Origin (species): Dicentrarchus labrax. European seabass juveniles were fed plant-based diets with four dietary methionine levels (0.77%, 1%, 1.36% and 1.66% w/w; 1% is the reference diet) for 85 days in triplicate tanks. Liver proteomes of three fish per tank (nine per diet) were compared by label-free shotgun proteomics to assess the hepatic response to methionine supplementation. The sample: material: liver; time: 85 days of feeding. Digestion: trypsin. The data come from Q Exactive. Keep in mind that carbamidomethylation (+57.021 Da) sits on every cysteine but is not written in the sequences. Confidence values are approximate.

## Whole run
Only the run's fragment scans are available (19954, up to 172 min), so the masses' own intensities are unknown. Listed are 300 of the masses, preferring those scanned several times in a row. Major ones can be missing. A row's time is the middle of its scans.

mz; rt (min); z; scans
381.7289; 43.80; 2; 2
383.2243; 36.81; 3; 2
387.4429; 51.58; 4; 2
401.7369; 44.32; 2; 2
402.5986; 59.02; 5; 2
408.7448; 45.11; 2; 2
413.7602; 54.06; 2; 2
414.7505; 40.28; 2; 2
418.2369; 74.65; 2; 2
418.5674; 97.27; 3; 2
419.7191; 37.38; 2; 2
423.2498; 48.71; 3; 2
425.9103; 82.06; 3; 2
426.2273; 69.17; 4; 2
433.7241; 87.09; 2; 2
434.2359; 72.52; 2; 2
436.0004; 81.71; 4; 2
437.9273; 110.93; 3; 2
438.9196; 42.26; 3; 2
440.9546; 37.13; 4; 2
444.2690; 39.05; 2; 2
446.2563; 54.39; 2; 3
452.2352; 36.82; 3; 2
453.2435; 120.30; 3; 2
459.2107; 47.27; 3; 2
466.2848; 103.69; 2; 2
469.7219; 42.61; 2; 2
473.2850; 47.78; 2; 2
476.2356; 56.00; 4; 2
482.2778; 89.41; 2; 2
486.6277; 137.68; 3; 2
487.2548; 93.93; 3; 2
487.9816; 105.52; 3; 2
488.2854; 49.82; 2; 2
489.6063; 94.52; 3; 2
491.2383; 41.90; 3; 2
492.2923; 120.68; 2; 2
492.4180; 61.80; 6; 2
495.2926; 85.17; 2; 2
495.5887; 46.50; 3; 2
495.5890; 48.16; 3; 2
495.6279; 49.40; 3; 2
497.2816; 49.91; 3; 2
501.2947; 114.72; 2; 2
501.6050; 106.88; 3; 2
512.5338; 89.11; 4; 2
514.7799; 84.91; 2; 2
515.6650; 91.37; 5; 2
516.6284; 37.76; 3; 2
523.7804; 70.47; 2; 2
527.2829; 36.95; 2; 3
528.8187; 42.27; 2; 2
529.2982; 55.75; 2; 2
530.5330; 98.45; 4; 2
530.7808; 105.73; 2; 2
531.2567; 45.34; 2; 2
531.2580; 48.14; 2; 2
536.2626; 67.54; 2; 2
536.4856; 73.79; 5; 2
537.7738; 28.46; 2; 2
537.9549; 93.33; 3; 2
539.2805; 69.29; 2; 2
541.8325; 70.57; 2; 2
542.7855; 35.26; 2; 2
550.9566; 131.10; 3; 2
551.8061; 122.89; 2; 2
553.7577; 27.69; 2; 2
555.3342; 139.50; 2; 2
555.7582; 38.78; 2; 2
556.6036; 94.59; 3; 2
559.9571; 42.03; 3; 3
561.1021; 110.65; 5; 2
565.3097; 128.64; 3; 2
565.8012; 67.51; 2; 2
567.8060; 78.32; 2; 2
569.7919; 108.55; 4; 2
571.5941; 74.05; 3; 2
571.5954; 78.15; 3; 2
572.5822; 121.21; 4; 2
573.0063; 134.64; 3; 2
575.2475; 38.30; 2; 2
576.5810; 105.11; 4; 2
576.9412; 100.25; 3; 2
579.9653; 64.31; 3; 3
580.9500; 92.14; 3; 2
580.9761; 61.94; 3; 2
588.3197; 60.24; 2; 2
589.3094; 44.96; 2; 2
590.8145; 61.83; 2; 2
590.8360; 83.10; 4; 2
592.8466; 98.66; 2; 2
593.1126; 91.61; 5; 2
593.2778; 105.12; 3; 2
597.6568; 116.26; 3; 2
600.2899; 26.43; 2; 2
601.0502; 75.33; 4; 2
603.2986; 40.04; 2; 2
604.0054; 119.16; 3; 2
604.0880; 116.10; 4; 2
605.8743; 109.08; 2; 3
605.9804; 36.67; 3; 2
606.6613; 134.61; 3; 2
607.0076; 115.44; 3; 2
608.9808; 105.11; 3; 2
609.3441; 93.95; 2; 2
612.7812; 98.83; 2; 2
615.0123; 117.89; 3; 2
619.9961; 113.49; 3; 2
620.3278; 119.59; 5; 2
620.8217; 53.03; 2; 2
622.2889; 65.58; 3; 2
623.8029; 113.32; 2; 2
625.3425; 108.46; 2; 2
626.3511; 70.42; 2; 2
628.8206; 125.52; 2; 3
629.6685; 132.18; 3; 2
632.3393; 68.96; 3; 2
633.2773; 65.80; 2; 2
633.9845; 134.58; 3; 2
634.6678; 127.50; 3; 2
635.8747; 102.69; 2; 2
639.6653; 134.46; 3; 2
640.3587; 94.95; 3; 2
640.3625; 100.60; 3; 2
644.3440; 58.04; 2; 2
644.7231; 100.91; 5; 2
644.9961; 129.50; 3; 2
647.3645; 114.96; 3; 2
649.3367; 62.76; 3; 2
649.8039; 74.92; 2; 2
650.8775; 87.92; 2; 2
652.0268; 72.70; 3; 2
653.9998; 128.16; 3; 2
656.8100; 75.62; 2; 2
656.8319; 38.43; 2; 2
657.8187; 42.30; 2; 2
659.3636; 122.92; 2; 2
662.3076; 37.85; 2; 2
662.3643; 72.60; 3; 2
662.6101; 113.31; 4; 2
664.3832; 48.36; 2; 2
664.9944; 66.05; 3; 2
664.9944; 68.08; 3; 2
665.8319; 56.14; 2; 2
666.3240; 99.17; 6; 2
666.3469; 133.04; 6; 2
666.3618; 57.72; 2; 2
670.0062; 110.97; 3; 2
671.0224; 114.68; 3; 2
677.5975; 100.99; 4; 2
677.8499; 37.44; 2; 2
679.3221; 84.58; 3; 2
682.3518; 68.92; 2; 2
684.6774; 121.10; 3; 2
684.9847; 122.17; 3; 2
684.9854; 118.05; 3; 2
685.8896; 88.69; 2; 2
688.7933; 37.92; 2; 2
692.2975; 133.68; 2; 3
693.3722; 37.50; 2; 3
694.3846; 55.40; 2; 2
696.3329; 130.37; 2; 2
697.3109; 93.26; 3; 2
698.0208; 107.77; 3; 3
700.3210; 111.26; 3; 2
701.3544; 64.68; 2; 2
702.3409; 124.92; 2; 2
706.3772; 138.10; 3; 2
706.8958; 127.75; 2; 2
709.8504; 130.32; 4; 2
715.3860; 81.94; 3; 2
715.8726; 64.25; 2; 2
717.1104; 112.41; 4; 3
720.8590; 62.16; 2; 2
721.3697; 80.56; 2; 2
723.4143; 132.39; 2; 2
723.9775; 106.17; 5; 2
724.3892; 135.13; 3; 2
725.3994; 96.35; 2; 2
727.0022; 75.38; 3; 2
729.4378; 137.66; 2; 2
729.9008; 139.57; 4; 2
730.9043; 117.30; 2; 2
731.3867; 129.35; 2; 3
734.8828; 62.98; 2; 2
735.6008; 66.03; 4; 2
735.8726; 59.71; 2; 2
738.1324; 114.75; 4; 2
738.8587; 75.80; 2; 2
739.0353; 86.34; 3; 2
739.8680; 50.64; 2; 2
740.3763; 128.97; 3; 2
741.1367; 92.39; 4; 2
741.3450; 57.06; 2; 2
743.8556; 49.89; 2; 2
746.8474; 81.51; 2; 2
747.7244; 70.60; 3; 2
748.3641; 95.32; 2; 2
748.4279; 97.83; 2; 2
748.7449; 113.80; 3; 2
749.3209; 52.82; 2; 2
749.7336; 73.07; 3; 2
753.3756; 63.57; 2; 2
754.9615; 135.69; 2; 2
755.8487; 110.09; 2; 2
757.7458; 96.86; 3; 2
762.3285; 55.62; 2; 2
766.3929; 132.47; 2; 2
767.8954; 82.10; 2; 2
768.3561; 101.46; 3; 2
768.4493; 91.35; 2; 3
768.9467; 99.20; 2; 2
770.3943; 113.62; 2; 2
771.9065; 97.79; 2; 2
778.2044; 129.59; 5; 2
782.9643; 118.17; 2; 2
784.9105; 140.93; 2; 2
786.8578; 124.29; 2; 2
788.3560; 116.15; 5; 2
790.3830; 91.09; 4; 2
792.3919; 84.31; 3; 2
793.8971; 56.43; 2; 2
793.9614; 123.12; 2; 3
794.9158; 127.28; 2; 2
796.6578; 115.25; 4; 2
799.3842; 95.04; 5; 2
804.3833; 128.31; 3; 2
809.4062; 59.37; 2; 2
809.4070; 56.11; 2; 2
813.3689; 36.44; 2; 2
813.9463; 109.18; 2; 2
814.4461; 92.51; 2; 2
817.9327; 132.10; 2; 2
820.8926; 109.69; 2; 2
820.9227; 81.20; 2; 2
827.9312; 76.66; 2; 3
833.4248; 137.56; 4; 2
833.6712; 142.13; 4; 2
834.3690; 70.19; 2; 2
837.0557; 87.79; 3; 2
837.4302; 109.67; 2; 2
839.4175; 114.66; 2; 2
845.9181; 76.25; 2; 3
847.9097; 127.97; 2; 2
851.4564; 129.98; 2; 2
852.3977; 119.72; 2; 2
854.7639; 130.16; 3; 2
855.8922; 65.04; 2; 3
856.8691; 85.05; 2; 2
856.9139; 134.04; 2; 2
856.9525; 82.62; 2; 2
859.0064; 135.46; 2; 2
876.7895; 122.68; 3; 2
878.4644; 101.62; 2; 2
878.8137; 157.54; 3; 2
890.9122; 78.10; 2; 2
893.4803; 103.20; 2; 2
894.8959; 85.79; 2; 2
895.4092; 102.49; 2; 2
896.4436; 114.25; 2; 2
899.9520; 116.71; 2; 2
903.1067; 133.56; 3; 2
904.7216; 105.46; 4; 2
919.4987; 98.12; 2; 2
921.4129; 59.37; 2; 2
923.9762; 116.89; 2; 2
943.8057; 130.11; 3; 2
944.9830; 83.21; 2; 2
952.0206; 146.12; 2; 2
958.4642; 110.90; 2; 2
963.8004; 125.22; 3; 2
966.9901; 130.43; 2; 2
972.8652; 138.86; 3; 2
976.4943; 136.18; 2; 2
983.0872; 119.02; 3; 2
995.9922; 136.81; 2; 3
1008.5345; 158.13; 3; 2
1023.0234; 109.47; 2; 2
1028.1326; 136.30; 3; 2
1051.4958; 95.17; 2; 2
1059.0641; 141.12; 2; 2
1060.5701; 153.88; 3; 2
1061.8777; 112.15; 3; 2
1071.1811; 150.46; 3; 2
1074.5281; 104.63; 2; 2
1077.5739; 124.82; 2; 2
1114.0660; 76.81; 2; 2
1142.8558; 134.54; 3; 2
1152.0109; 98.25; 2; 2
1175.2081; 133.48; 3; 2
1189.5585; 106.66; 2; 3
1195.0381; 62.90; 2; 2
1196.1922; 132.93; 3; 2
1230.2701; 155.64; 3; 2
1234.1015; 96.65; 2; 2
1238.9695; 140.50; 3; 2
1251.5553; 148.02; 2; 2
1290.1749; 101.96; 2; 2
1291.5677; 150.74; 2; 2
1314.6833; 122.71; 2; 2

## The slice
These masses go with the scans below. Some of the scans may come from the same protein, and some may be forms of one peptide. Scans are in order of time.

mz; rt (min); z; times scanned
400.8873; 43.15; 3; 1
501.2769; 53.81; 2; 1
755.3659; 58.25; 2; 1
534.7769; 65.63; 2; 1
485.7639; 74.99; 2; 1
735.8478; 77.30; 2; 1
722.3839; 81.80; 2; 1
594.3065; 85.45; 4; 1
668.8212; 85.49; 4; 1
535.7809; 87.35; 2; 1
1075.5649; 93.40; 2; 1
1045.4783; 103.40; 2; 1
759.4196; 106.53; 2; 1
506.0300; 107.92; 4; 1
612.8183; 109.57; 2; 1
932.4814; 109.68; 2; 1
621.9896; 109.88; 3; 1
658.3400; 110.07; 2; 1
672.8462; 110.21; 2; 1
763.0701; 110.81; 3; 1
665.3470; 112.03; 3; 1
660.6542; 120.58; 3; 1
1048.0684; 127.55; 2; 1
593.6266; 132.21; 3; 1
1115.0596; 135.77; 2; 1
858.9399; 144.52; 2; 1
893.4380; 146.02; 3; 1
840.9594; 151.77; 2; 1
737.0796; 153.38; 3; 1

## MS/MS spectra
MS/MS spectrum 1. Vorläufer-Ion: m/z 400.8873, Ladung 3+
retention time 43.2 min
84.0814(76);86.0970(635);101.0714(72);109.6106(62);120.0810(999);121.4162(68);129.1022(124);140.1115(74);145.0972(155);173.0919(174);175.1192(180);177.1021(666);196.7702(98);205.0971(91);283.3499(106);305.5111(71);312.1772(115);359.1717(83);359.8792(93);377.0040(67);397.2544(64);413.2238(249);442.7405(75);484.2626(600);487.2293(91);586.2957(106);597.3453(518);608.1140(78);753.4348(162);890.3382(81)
Possible identities:
1) GFTAAGVIATHR (prob. 0.99)
Interpreted peaks:
86.0970 immonium L/I
120.0810 immonium F
145.0972 int. TA-CO
173.0919 int. TA
175.1192 y1
177.1021 a2
205.0971 b2
312.1772 y2
359.1717 b4-H2O
413.2238 y3
484.2626 y4
487.2293 b6-H2O
586.2957 b7-H2O
597.3453 y5
753.4348 y7

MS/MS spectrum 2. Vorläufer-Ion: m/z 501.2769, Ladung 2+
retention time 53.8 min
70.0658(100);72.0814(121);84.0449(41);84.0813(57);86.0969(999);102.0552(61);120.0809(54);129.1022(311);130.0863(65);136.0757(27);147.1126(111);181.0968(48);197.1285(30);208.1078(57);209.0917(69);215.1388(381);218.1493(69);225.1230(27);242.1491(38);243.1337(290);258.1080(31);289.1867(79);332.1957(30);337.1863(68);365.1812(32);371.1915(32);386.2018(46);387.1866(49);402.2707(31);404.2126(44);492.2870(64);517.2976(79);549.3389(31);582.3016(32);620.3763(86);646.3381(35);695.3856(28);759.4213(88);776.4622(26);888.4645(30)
Possible identities:
1) IELEIQEK (prob. 0.99)
Interpreted peaks:
84.0449 immonium E-H2O
84.0813 immonium K-NH3
86.0969 immonium L/I
102.0552 immonium E
129.1022 y1-H2O
130.0863 y1-NH3
147.1126 y1
215.1388 a2
225.1230 b2-H2O
242.1491 int. IQ
243.1337 b2
258.1080 int. QE
371.1915 int. EIQ
386.2018 y3-H2O
387.1866 y3-NH3
404.2126 y3
517.2976 y4
646.3381 y5
759.4213 y6
888.4645 y7

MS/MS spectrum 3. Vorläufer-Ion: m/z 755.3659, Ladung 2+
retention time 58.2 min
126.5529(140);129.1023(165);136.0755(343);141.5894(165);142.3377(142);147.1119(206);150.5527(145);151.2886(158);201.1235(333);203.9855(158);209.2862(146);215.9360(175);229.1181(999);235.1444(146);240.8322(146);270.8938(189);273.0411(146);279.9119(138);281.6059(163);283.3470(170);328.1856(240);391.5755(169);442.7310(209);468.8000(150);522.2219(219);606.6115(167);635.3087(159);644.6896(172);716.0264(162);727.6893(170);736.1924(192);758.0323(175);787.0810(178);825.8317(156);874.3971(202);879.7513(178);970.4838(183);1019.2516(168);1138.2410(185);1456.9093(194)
Possible identities:
1) VEVYQQQIDMEK (prob. 0.90)
Interpreted peaks:
129.1023 y1-H2O
136.0755 immonium Y
147.1119 y1
201.1235 a2
229.1181 b2
328.1856 b3
522.2219 y4
635.3087 y5
874.3971 y7-NH3

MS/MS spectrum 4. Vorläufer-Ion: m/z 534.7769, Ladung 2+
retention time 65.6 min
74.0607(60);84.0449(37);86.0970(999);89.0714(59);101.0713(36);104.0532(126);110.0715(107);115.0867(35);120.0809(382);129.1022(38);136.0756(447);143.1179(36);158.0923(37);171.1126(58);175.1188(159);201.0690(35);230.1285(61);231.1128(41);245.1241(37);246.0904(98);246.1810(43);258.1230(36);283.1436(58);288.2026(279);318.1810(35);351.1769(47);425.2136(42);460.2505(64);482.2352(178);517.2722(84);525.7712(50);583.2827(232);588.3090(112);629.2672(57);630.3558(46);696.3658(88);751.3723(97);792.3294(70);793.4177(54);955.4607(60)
Possible identities:
1) IGYFQGDIR (prob. 0.85)
2) IGFYQGDIR (prob. 0.10)
Interpreted peaks for the first candidate:
84.0449 immonium Q-NH3
86.0970 immonium L/I
101.0713 immonium Q
120.0809 immonium F
136.0756 immonium Y
143.1179 a2
158.0923 y1-NH3
171.1126 b2
175.1188 y1
288.2026 y2
460.2505 y4
525.7712 precursor-H2O++
588.3090 y5
955.4607 y8

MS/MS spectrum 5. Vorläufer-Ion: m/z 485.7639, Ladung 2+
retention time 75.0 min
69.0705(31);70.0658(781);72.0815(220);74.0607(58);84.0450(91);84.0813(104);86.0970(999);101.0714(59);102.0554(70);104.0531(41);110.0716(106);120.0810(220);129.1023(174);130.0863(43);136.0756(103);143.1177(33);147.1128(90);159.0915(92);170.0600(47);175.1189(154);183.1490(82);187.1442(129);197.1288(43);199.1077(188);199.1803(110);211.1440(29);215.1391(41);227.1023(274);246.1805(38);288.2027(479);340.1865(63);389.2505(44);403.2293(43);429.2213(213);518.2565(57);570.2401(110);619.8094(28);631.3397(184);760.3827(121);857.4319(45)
Possible identities:
1) IPELDDLR (prob. 0.99)
Interpreted peaks:
70.0658 immonium P
84.0450 immonium E-H2O
86.0970 immonium L/I
102.0554 immonium E
175.1189 y1
183.1490 a2
199.1077 int. PE-CO
211.1440 b2
227.1023 int. PE
288.2027 y2
340.1865 b3
403.2293 y3
429.2213 y7++
518.2565 y4
570.2401 int. PELDD
631.3397 y5
760.3827 y6
857.4319 y7

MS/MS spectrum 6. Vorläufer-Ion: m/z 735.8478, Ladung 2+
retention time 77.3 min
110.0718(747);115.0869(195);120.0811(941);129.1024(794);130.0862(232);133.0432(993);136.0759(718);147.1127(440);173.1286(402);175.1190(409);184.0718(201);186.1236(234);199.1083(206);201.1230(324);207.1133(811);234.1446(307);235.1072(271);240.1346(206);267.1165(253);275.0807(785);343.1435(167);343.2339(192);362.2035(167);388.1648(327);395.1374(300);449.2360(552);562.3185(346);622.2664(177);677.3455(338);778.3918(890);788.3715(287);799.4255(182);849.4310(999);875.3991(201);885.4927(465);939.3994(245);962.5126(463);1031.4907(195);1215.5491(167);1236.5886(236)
Possible identities:
1) SFCNLATDLSQSK (prob. 0.99)
Interpreted peaks:
120.0811 immonium F
129.1024 y1-H2O
130.0862 y1-NH3
133.0432 immonium C(cam)
147.1127 y1
173.1286 int. LS-CO
201.1230 int. LS
207.1133 a2
234.1446 y2
235.1072 b2
275.0807 int. CN
362.2035 y3
388.1648 int. CNL
395.1374 b3
449.2360 y4
562.3185 y5
622.2664 b5
677.3455 y6
778.3918 y7
849.4310 y8
962.5126 y9
1236.5886 y11

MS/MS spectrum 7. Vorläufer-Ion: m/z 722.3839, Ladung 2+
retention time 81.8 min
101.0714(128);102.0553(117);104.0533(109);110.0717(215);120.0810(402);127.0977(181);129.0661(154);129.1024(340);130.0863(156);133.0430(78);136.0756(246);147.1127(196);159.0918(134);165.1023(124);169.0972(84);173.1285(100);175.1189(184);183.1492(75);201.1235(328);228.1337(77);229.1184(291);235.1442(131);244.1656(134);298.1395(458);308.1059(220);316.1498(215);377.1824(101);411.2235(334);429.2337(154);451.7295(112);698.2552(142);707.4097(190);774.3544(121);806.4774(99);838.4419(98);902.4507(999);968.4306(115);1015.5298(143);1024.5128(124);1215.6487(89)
Possible identities:
1) DLSLLPNMEAGRK (prob. 0.90)
Interpreted peaks:
101.0714 int. AG-CO
102.0553 immonium E
104.0533 immonium M
129.0661 int. AG
129.1024 y1-H2O
130.0863 y1-NH3
147.1127 y1
201.1235 a2
229.1184 b2
298.1395 b3-H2O
316.1498 b3
411.2235 b4-H2O
429.2337 b4
451.7295 y8++
902.4507 y8
1015.5298 y9
1215.6487 y11

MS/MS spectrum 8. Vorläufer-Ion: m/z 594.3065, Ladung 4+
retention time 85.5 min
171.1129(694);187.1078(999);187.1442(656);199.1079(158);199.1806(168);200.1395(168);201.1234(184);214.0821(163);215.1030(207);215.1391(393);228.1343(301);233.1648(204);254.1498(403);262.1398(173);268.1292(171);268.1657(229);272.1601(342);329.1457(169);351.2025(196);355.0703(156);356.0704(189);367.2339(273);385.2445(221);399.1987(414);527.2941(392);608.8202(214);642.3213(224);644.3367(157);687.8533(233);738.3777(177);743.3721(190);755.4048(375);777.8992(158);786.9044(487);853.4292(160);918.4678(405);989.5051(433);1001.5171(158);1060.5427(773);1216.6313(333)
Possible identities:
1) VATLLGCSPTSAGVAAYLDKHDK (prob. 0.99)
Interpreted peaks:
171.1129 b2
187.1442 int. TL-CO
199.1079 int. PT
215.1391 int. TL
228.1343 int. AGV
254.1498 b3-H2O
262.1398 y2
272.1601 b3
367.2339 b4-H2O
385.2445 b4
399.1987 y3
527.2941 y4
608.8202 y11++
642.3213 y5
644.3367 y12++
687.8533 y13++
738.3777 y14++
743.3721 b22+++
755.4048 y6
777.8992 y15-H2O++
786.9044 y15++
918.4678 y7
989.5051 y8
1060.5427 y9
1216.6313 y11

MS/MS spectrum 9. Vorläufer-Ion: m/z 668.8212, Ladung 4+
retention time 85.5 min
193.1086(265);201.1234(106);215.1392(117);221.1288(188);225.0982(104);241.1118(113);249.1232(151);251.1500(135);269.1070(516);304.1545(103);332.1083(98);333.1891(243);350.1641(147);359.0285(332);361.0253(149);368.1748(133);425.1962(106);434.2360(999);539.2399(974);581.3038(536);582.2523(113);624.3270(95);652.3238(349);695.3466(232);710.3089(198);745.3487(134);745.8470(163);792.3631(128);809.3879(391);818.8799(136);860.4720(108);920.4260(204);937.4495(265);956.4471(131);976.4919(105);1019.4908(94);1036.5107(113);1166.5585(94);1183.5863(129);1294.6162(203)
Possible identities:
1) HMVGNIQSEDLHQFVQNNFTSAR (prob. 0.99)
Interpreted peaks:
221.1288 int. FT-CO
241.1118 a2
249.1232 int. FT
251.1500 int. LH
269.1070 b2
332.1083 int. SED
333.1891 y3
350.1641 b3-H2O
368.1748 b3
425.1962 b4
434.2360 y4
539.2399 b5
581.3038 y5
624.3270 a6
652.3238 b6
695.3466 y6
745.3487 b13++
745.8470 b13++ isotope
792.3631 y7-NH3
809.3879 y7
818.8799 b14++
920.4260 y8-NH3
937.4495 y8
1019.4908 y9-NH3
1036.5107 y9
1166.5585 y10-NH3
1183.5863 y10
1294.6162 y11-NH3

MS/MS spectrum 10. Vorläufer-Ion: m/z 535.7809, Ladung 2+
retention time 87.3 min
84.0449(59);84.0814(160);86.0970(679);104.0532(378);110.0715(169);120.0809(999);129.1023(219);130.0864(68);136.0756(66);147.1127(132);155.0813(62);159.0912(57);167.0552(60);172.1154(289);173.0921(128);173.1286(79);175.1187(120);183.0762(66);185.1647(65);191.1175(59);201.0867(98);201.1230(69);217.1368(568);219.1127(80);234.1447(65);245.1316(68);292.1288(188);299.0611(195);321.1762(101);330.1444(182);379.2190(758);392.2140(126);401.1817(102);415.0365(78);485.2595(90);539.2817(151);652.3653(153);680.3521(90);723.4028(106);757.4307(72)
Possible identities:
1) EAFALFASSK (prob. 0.99)
Interpreted peaks:
84.0449 immonium E-H2O
84.0814 immonium K-NH3
86.0970 immonium L/I
120.0809 immonium F
129.1023 y1-H2O
130.0864 y1-NH3
147.1127 y1
173.0921 a2
183.0762 b2-H2O
191.1175 int. AF-CO
201.0867 b2
219.1127 int. AF
234.1447 y2
321.1762 y3
330.1444 b3-H2O
392.2140 y4
401.1817 b4-H2O
539.2817 y5
652.3653 y6
723.4028 y7

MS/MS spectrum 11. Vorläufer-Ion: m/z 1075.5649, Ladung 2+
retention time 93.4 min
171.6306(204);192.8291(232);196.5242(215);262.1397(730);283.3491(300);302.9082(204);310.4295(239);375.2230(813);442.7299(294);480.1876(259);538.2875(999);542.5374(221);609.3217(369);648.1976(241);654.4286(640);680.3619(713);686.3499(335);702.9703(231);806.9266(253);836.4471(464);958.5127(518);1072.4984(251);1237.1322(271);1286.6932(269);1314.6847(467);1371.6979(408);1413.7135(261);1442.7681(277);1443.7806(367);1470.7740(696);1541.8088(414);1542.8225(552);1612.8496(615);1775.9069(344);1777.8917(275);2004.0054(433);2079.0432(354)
Possible identities:
1) RVATLLGCSPTSAGVAAYLDK (prob. 0.99)
Interpreted peaks:
262.1397 y2
375.2230 y3
538.2875 y4
609.3217 y5
654.4286 b6
680.3619 y6
686.3499 b14++
806.9266 b17++
836.4471 y8
958.5127 b9
1286.6932 a13
1314.6847 b13
1371.6979 b14
1442.7681 a15
1443.7806 a15 isotope
1470.7740 b15
1541.8088 b16
1542.8225 b16 isotope
1612.8496 b17
1775.9069 b18
2004.0054 b20

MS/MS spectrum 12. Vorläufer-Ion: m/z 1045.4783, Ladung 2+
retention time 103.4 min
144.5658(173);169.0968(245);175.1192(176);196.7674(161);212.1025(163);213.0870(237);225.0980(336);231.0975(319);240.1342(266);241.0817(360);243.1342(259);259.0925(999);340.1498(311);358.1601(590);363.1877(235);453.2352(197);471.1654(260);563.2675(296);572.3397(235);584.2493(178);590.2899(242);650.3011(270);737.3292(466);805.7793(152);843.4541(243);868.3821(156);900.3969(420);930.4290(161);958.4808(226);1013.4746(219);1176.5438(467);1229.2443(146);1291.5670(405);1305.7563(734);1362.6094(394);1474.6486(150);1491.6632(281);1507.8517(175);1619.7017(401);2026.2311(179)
Possible identities:
1) EEVLEQADYLYSSAESEK (prob. 0.99)
Interpreted peaks:
231.0975 a2
241.0817 b2-H2O
243.1342 int. LE
259.0925 b2
340.1498 b3-H2O
358.1601 b3
363.1877 y3
453.2352 b4-H2O
563.2675 y5
650.3011 y6
737.3292 y7
900.3969 y8
1013.4746 y9
1176.5438 y10
1291.5670 y11
1362.6094 y12
1619.7017 y14

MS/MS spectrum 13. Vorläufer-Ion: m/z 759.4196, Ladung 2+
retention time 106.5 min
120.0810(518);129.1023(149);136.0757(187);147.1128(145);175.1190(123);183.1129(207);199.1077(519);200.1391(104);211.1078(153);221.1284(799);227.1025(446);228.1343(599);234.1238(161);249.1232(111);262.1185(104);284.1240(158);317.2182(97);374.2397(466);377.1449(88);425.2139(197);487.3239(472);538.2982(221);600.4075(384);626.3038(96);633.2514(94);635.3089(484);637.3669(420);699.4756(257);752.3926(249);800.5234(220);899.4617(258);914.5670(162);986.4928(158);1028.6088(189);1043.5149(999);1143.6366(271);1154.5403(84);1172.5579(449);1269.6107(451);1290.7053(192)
Possible identities:
1) INFDNNTVILGGLK (prob. 0.99)
Interpreted peaks:
120.0810 immonium F
129.1023 y1-H2O
147.1128 y1
200.1391 a2
211.1078 b2-NH3
228.1343 b2
317.2182 y3
374.2397 y4
377.1449 int. NFD
487.3239 y5
600.4075 y6
699.4756 y7
800.5234 y8
914.5670 y9
1028.6088 y10
1143.6366 y11
1290.7053 y12

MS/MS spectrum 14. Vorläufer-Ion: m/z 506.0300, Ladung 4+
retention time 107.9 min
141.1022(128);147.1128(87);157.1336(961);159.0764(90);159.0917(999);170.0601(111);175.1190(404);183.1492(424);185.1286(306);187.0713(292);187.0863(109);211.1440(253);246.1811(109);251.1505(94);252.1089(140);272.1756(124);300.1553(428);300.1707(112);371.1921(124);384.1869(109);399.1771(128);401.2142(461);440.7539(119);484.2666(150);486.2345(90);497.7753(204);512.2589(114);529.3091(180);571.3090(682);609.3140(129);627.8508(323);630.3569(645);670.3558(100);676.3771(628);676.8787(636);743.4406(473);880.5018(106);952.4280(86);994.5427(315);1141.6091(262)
Possible identities:
1) ALGELWPLFGGHLTKPER (prob. 0.99)
Interpreted peaks:
157.1336 a2
159.0764 int. GE-CO
159.0917 immonium W
175.1190 y1
183.1492 int. PL-CO
185.1286 b2
187.0713 int. GE
211.1440 int. PL
251.1505 int. HL
252.1089 int. GGH
272.1756 int. LW-CO
300.1553 int. LGE
300.1707 int. LW
371.1921 b4
384.1869 y3-NH3
399.1771 int. FGGH
401.2142 y3
440.7539 y7++
486.2345 int. GELW
497.7753 y9++
529.3091 y4
571.3090 y10++
609.3140 int. PLFGGH
627.8508 y11++
630.3569 y5
670.3558 b6
676.3771 y12++
676.8787 y12++ isotope
743.4406 y6
994.5427 y9
1141.6091 b11

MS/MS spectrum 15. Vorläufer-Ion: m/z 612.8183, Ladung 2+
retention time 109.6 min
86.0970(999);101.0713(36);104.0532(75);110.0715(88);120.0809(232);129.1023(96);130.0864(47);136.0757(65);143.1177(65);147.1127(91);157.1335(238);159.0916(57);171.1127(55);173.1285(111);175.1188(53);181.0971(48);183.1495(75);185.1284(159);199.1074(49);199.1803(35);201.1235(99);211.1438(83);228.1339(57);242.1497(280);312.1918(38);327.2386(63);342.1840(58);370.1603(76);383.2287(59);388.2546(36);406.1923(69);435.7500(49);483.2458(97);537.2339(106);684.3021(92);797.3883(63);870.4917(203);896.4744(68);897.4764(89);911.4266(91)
Possible identities:
1) LSINLFMGSDK (prob. 0.99)
Interpreted peaks:
86.0970 immonium L/I
104.0532 immonium M
120.0809 immonium F
129.1023 y1-H2O
130.0864 y1-NH3
147.1127 y1
173.1285 a2
201.1235 b2
228.1339 int. IN
406.1923 y4
537.2339 y5
684.3021 y6
797.3883 y7
911.4266 y8

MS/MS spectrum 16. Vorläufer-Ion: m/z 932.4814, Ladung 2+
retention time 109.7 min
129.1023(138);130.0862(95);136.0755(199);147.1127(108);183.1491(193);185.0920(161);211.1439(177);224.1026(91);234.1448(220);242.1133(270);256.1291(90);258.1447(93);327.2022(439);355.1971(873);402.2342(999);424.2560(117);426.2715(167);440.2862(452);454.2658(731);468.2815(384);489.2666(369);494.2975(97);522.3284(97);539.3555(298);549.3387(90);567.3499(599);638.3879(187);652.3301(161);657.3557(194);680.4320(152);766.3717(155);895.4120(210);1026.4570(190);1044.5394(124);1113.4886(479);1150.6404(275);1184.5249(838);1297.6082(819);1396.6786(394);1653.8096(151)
Possible identities:
1) LPSGLVIASMENYSPASK (prob. 0.99)
Interpreted peaks:
129.1023 y1-H2O
130.0862 y1-NH3
136.0755 immonium Y
147.1127 y1
183.1491 a2
185.0920 int. PS
211.1439 b2
224.1026 int. PSG-H2O
234.1448 y2
242.1133 int. PSG
256.1291 int. SPA
258.1447 int. SGL
327.2022 a4
355.1971 b4
402.2342 y4
440.2862 a5
454.2658 int. PSGLV
468.2815 b5
489.2666 y5
539.3555 a6
549.3387 b6-H2O
567.3499 b6
652.3301 y6
680.4320 b7
766.3717 y7
895.4120 y8
1026.4570 y9
1113.4886 y10
1184.5249 y11
1297.6082 y12
1396.6786 y13
1653.8096 y16

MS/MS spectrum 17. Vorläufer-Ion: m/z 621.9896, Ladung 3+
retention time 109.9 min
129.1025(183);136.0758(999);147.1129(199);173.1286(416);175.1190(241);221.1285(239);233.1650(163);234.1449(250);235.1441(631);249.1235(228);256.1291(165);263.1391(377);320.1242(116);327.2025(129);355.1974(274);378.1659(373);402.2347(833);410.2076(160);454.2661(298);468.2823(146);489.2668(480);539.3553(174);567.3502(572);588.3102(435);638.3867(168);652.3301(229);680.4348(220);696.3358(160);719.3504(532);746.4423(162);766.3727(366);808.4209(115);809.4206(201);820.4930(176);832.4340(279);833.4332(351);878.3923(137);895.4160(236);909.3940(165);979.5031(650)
Same neutral mass as scan 16, at another charge and at about the same time. Shared peaks include that scan's b7, y1, y2, y4, y5, y6, y7 and y8.
Possible identities:
1) LPSGLVIASMENYSPASK (prob. 0.99)
Interpreted peaks:
129.1025 y1-H2O
136.0758 immonium Y
147.1129 y1
234.1449 y2
256.1291 int. SPA
327.2025 a4
355.1974 b4
402.2347 y4
454.2661 int. PSGLV
468.2823 b5
489.2668 y5
539.3553 a6
567.3502 b6
652.3301 y6
680.4348 b7
766.3727 y7
820.4930 b9-H2O
878.3923 y8-NH3
895.4160 y8

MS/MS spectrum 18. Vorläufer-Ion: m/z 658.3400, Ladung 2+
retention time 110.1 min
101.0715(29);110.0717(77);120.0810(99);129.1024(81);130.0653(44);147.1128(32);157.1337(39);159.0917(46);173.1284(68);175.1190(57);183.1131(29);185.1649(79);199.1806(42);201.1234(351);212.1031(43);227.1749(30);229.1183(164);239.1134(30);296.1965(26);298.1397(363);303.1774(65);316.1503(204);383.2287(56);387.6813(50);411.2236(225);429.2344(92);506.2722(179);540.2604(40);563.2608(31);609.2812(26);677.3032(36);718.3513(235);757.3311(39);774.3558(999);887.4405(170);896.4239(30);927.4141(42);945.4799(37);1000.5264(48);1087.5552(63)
Relative to scan 7, the neutral mass is about 128.09 Da lighter. Shared peaks include scan 7's b2, b3 and b4. Moved by the same mass, divided by the ion's charge: scan 7's y8 to 774.3558 (y7 here), y8++ to 387.6813 (y7++ here), y9 to 887.4405 (y8 here), y11 to 1087.5552 (y10 here).
Possible identities:
1) DLSLLPNMEAGR (prob. 0.99)
Interpreted peaks:
175.1190 y1
199.1806 int. LL-CO
201.1234 a2
212.1031 int. PN
227.1749 int. LL
229.1183 b2
298.1397 b3-H2O
303.1774 y3
316.1503 b3
387.6813 y7++
411.2236 b4-H2O
429.2344 b4
563.2608 y5
677.3032 y6
757.3311 y7-NH3
774.3558 y7
887.4405 y8
1000.5264 y9
1087.5552 y10

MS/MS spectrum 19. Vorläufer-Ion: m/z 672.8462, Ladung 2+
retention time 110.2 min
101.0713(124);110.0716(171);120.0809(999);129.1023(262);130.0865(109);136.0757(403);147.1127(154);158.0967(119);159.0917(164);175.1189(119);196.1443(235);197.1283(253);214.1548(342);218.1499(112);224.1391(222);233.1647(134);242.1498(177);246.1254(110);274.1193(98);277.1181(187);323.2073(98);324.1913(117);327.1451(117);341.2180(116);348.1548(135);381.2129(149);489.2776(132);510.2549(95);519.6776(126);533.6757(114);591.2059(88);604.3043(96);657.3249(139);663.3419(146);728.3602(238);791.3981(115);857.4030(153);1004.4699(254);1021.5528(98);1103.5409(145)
Possible identities:
1) QLVFEAFEYAK (prob. 0.99)
Interpreted peaks:
101.0713 a1
120.0809 immonium F
129.1023 y1-H2O
130.0865 y1-NH3
136.0757 immonium Y
147.1127 y1
214.1548 a2
218.1499 y2
224.1391 b2-H2O
242.1498 b2
277.1181 int. FE
323.2073 b3-H2O
324.1913 b3-NH3
341.2180 b3
348.1548 int. FEA
381.2129 y3
510.2549 y4
657.3249 y5
728.3602 y6
857.4030 y7
1004.4699 y8
1103.5409 y9

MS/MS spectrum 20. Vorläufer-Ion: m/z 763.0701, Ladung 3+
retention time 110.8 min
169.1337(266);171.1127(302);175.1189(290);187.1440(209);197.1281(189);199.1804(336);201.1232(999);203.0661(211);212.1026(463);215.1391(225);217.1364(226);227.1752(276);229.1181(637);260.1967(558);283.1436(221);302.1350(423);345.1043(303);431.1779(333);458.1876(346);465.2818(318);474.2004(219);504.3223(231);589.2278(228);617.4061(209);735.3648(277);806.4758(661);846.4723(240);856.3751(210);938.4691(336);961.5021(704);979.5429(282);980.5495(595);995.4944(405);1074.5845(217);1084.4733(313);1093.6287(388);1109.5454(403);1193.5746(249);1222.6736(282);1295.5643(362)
Possible identities:
1) AVTGYKDPYTGNTISLFQALK (prob. 0.90)
Interpreted peaks:
171.1127 b2
260.1967 y2
735.3648 b7
806.4758 y7

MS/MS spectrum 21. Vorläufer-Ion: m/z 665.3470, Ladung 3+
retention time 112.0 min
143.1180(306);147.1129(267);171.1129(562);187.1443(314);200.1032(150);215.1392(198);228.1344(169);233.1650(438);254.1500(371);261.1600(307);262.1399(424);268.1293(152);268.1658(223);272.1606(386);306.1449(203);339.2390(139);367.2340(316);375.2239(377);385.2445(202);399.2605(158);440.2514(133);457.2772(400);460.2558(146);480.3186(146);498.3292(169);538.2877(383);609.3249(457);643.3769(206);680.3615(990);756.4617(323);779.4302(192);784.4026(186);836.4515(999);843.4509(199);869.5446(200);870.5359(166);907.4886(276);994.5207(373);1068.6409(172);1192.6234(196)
Compared with scan 11, the neutral mass is about 156.10 Da lighter. The peaks in common include that scan's y2, y3, y4, y5, y6 and y8. Shifted by that mass: scan 11's b6 to 498.3292 (b5 here).
Possible identities:
1) VATLLGCSPTSAGVAAYLDK (prob. 0.99)
Interpreted peaks:
143.1180 a2
147.1129 y1
171.1129 b2
187.1443 int. TL-CO
215.1392 int. TL
228.1344 int. AGV
254.1500 b3-H2O
262.1399 y2
272.1606 b3
306.1449 int. AAY
367.2340 b4-H2O
375.2239 y3
385.2445 b4
399.2605 int. ATLL
480.3186 b5-H2O
498.3292 b5
538.2877 y4
609.3249 y5
680.3615 y6
779.4302 y7
784.4026 b8-H2O
836.4515 y8
907.4886 y9
994.5207 y10
1192.6234 y12

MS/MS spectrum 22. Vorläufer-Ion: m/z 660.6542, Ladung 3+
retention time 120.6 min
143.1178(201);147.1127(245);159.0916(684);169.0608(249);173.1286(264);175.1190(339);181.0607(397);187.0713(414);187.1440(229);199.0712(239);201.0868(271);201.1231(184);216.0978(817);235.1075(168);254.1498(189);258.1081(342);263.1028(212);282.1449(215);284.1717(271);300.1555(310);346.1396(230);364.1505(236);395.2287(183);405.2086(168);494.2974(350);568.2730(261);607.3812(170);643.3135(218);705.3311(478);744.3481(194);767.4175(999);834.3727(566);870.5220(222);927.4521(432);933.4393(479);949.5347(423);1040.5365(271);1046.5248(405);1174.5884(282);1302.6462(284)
Possible identities:
1) SQFDTVQQLVEHYTER (prob. 0.99)
Interpreted peaks:
175.1190 y1
199.0712 b2-NH3
216.0978 b2
346.1396 b3-NH3
364.1505 int. FDT
405.2086 y3
568.2730 y4
643.3135 y10-NH3++
705.3311 y5
834.3727 y6
933.4393 y7
1046.5248 y8
1174.5884 y9
1302.6462 y10

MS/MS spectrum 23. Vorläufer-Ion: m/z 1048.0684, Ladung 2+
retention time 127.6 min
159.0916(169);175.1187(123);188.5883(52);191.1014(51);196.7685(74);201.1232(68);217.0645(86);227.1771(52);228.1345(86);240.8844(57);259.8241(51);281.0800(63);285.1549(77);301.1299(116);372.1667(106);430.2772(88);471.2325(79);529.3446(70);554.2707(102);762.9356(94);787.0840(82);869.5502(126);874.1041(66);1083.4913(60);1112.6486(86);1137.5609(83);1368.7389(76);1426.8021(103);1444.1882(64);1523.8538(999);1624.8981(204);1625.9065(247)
Possible identities:
1) WGGAVTPGGSLNEQIVVALAR (prob. 0.99)
Interpreted peaks:
159.0916 immonium W
175.1187 y1
201.1232 int. VT
228.1345 int. LN
285.1549 int. GGAV
301.1299 b3
372.1667 b4
430.2772 y4
471.2325 b5
529.3446 y5
554.2707 b6-H2O
869.5502 y8
1112.6486 y10
1426.8021 y14
1523.8538 y15
1624.8981 y16
1625.9065 y16 isotope

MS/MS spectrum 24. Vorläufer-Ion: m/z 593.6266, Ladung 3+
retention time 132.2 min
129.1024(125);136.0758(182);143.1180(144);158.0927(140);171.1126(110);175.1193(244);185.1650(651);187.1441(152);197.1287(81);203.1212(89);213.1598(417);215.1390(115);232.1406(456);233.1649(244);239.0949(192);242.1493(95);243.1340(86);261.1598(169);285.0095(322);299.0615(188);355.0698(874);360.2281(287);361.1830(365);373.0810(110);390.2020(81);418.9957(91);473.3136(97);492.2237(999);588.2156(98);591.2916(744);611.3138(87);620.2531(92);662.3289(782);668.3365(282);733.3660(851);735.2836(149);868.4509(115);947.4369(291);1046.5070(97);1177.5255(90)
Possible identities:
1) VIFLEDDDVAAVMEGR (prob. 0.99)
Interpreted peaks:
143.1180 int. VA-CO
158.0927 y1-NH3
171.1126 int. VA
175.1193 y1
185.1650 a2
213.1598 b2
215.1390 int. LE-CO
232.1406 y2
233.1649 int. IF-CO
242.1493 int. VAA
243.1340 int. LE
261.1598 int. IF
360.2281 b3
361.1830 y3
390.2020 int. FLE
473.3136 b4
492.2237 y4
591.2916 y5
662.3289 y6
733.3660 y7
947.4369 b8
1046.5070 b9
1177.5255 y11

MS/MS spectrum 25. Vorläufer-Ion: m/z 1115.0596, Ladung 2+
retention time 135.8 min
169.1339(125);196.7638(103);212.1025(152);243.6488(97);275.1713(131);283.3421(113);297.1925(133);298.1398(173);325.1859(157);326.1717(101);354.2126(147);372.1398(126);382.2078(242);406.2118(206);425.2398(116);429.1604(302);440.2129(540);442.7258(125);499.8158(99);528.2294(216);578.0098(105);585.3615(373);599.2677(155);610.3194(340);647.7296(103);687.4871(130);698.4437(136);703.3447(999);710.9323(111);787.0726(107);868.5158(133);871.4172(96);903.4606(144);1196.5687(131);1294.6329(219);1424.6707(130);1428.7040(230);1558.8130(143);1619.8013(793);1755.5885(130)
Possible identities:
1) IGPGGLDPVEVYESLPAEMQK (prob. 0.90)
Interpreted peaks:
212.1025 int. GPG
275.1713 y2
297.1925 a4
298.1398 int. PAE
325.1859 b4
326.1717 int. LDP
354.2126 a5
382.2078 b5
406.2118 y3
425.2398 int. LDPV
440.2129 int. PGGLD
610.3194 b7
703.3447 y6
903.4606 y8
1294.6329 y11
1619.8013 y14

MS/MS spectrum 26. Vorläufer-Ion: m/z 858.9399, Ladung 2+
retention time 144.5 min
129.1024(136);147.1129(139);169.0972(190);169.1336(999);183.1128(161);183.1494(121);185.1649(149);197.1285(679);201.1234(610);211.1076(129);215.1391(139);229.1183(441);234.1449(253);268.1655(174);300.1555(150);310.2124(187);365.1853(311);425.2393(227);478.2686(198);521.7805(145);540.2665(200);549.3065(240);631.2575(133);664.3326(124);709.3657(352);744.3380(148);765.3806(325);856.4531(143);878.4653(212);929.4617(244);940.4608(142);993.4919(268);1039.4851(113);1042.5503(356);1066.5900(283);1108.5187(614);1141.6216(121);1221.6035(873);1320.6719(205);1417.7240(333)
Possible identities:
1) EVAPVLDDITDAIMSK (prob. 0.99)
Interpreted peaks:
129.1024 y1-H2O
147.1129 y1
169.0972 int. AP
169.1336 int. PV-CO
197.1285 int. PV
201.1234 a2
211.1076 b2-H2O
215.1391 int. IT
229.1183 b2
234.1449 y2
268.1655 int. VAP
300.1555 b3
310.2124 int. PVL
365.1853 y3
425.2393 int. PVLD
478.2686 y4
540.2665 int. PVLDD
549.3065 y5
664.3326 y6
709.3657 y13++
765.3806 y7
878.4653 y8
993.4919 y9
1108.5187 y10
1221.6035 y11
1320.6719 y12
1417.7240 y13

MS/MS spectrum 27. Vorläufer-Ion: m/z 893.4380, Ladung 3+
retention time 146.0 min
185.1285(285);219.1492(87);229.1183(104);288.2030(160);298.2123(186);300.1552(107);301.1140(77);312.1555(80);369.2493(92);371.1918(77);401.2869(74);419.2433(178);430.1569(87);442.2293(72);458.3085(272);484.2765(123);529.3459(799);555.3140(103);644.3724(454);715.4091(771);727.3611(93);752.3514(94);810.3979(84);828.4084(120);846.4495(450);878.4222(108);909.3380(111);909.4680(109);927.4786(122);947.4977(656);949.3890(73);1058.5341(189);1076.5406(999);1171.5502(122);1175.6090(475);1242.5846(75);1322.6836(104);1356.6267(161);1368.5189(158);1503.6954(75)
Possible identities:
1) LALADAGDTVEDANFVETMADAGILR (prob. 0.99)
Interpreted peaks:
185.1285 b2
229.1183 int. VE
288.2030 y2
298.2123 b3
300.1552 int. LAD
301.1140 int. DAN
369.2493 b4
371.1918 int. ALAD
401.2869 y3
430.1569 int. EDAN
458.3085 y4
484.2765 b5
529.3459 y5
555.3140 b6
644.3724 y6
715.4091 y7
727.3611 b8
810.3979 b9-H2O
828.4084 b9
846.4495 y8
909.4680 b10-H2O
927.4786 b10
947.4977 y9
1058.5341 y10-H2O
1076.5406 y10
1171.5502 b12
1175.6090 y11
1242.5846 b13
1322.6836 y12
1356.6267 b14
1503.6954 b15

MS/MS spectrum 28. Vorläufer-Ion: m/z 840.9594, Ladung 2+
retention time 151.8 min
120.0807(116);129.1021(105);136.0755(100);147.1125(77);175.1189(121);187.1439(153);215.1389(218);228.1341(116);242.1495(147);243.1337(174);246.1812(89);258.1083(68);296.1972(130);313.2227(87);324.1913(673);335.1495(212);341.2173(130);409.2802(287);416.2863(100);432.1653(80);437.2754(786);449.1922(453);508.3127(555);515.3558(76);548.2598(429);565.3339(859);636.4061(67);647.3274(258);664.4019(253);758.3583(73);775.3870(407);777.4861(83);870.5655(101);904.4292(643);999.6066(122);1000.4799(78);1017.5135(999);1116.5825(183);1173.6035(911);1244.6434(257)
Possible identities:
1) [Gln->pyro-Glu]-QIVLAGVLEQVVNCR (prob. 0.99)
Interpreted peaks:
175.1189 y1
215.1389 int. LE-CO
228.1341 int. QV
242.1495 int. LAG
243.1337 int. LE
258.1083 int. EQ
296.1972 a3
324.1913 b3
335.1495 y2
341.2173 int. VLAG
409.2802 a4
432.1653 y3-NH3
437.2754 b4
449.1922 y3
508.3127 b5
548.2598 y4
565.3339 b6
636.4061 a7
647.3274 y5
664.4019 b7
758.3583 y6-NH3
775.3870 y6
777.4861 b8
904.4292 y7
1000.4799 y8-NH3
1017.5135 y8
1116.5825 y9
1173.6035 y10
1244.6434 y11

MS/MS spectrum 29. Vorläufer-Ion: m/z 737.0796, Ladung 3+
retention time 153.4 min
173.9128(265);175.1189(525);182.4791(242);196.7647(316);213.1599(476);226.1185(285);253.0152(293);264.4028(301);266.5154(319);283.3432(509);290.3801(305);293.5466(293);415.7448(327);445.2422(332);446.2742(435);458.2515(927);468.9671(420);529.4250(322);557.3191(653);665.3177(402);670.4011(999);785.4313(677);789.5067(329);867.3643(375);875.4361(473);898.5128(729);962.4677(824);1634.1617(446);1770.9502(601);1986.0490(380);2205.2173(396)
Possible identities:
1) LVLDTVNEVGSALLDLVPWR (prob. 0.90)
Interpreted peaks:
175.1189 y1
213.1599 b2
458.2515 y3
557.3191 y4
670.4011 y5
785.4313 y6
898.5128 y7

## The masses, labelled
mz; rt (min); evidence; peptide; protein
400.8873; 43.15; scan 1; GFTAAGVIATHR; pycr1b
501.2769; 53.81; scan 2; IELEIQEK; Leucine--tRNA ligase, cytoplasmic (A0A8C4GK88)
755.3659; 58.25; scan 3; VEVYQQQIDMEK; macf1a
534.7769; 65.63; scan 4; IGYFQGDIR; acsl1a
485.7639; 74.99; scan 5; IPELDDLR; acsl1a
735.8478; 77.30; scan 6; SFCNLATDLSQSK; macf1a
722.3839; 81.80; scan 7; DLSLLPNMEAGRK; FAM82B
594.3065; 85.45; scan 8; VATLLGCSPTSAGVAAYLDKHDK; KYNU
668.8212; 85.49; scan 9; HMVGNIQSEDLHQFVQNNFTSAR; uqcrc2b
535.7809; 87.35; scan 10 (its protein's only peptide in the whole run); EAFALFASSK; ssuh2rs1 (rests on one peptide)
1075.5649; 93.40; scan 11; RVATLLGCSPTSAGVAAYLDK; KYNU
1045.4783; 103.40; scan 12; EEVLEQADYLYSSAESEK; FAM82B
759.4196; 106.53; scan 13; INFDNNTVILGGLK; glutamine--fructose-6-phosphate transaminase (isomerizing) (A0A8P4K3S6)
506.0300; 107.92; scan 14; ALGELWPLFGGHLTKPER; abcd3a
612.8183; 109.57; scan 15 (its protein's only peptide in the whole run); LSINLFMGSDK; vps35l (rests on one peptide)
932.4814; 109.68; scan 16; LPSGLVIASMENYSPASK; uqcrc2b
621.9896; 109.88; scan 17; LPSGLVIASMENYSPASK; uqcrc2b
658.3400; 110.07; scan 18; DLSLLPNMEAGR; FAM82B
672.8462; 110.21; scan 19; QLVFEAFEYAK; FAM82B
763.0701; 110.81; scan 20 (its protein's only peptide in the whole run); AVTGYKDPYTGNTISLFQALK; Epiplakin (A0A8P4G257) (rests on one peptide)
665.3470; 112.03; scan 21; VATLLGCSPTSAGVAAYLDK; KYNU
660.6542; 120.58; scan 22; SQFDTVQQLVEHYTER; yrk
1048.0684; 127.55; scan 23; WGGAVTPGGSLNEQIVVALAR; ACBD5A
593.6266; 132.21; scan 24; VIFLEDDDVAAVMEGR; glutamine--fructose-6-phosphate transaminase (isomerizing) (A0A8P4K3S6)
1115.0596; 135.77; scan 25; IGPGGLDPVEVYESLPAEMQK; Hsp90 co-chaperone Cdc37 (A0A8C4HT40)
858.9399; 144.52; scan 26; EVAPVLDDITDAIMSK; BDH1
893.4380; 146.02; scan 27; LALADAGDTVEDANFVETMADAGILR; Leucine--tRNA ligase, cytoplasmic (A0A8C4GK88)
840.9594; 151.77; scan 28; [Gln->pyro-Glu]-QIVLAGVLEQVVNCR; vps35
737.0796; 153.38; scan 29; LVLDTVNEVGSALLDLVPWR; macf1a

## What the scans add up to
- Scans 2 and 27: 2 peptides of Leucine--tRNA ligase, cytoplasmic (LOC127363473, A0A8C4GK88). These scans cover residues 125-132 and 858-883 of its 1293 residues.
- Scans 3, 6 and 29: 3 peptides of Microtubule-actin cross-linking factor 1 (macf1a, A0A8C4I9L4). These scans cover residues 4574-4586, 6026-6045 and 6565-6576 of its 7858 residues.
- Scans 4 and 5: 2 peptides of Arachidonate--CoA ligase (acsl1a, A0A8C4E426). These scans cover residues 12-19 and 353-361 of its 712 residues.
- Scans 7, 12, 18 and 19: 4 peptides of Regulator of microtubule dynamics protein 1 (FAM82B, E6ZI84). These scans cover residues 85-102, 128-140 and 142-152 of its 312 residues.
- Scans 8, 11 and 21: 3 peptides of Kynureninase (KYNU, A0A8C4ECR1). These scans cover residues 15-38 of its 469 residues.
- Scans 9, 16 and 17: 2 peptides of Ubiquinol-cytochrome c reductase core protein 2b (uqcrc2b, A0A8C4GX92). These scans cover residues 49-66 and 201-223 of its 459 residues.
- Scans 13 and 24: 2 peptides of glutamine--fructose-6-phosphate transaminase (isomerizing) (A0A8P4K3S6). These scans cover residues 297-312 and 368-381 of its 705 residues.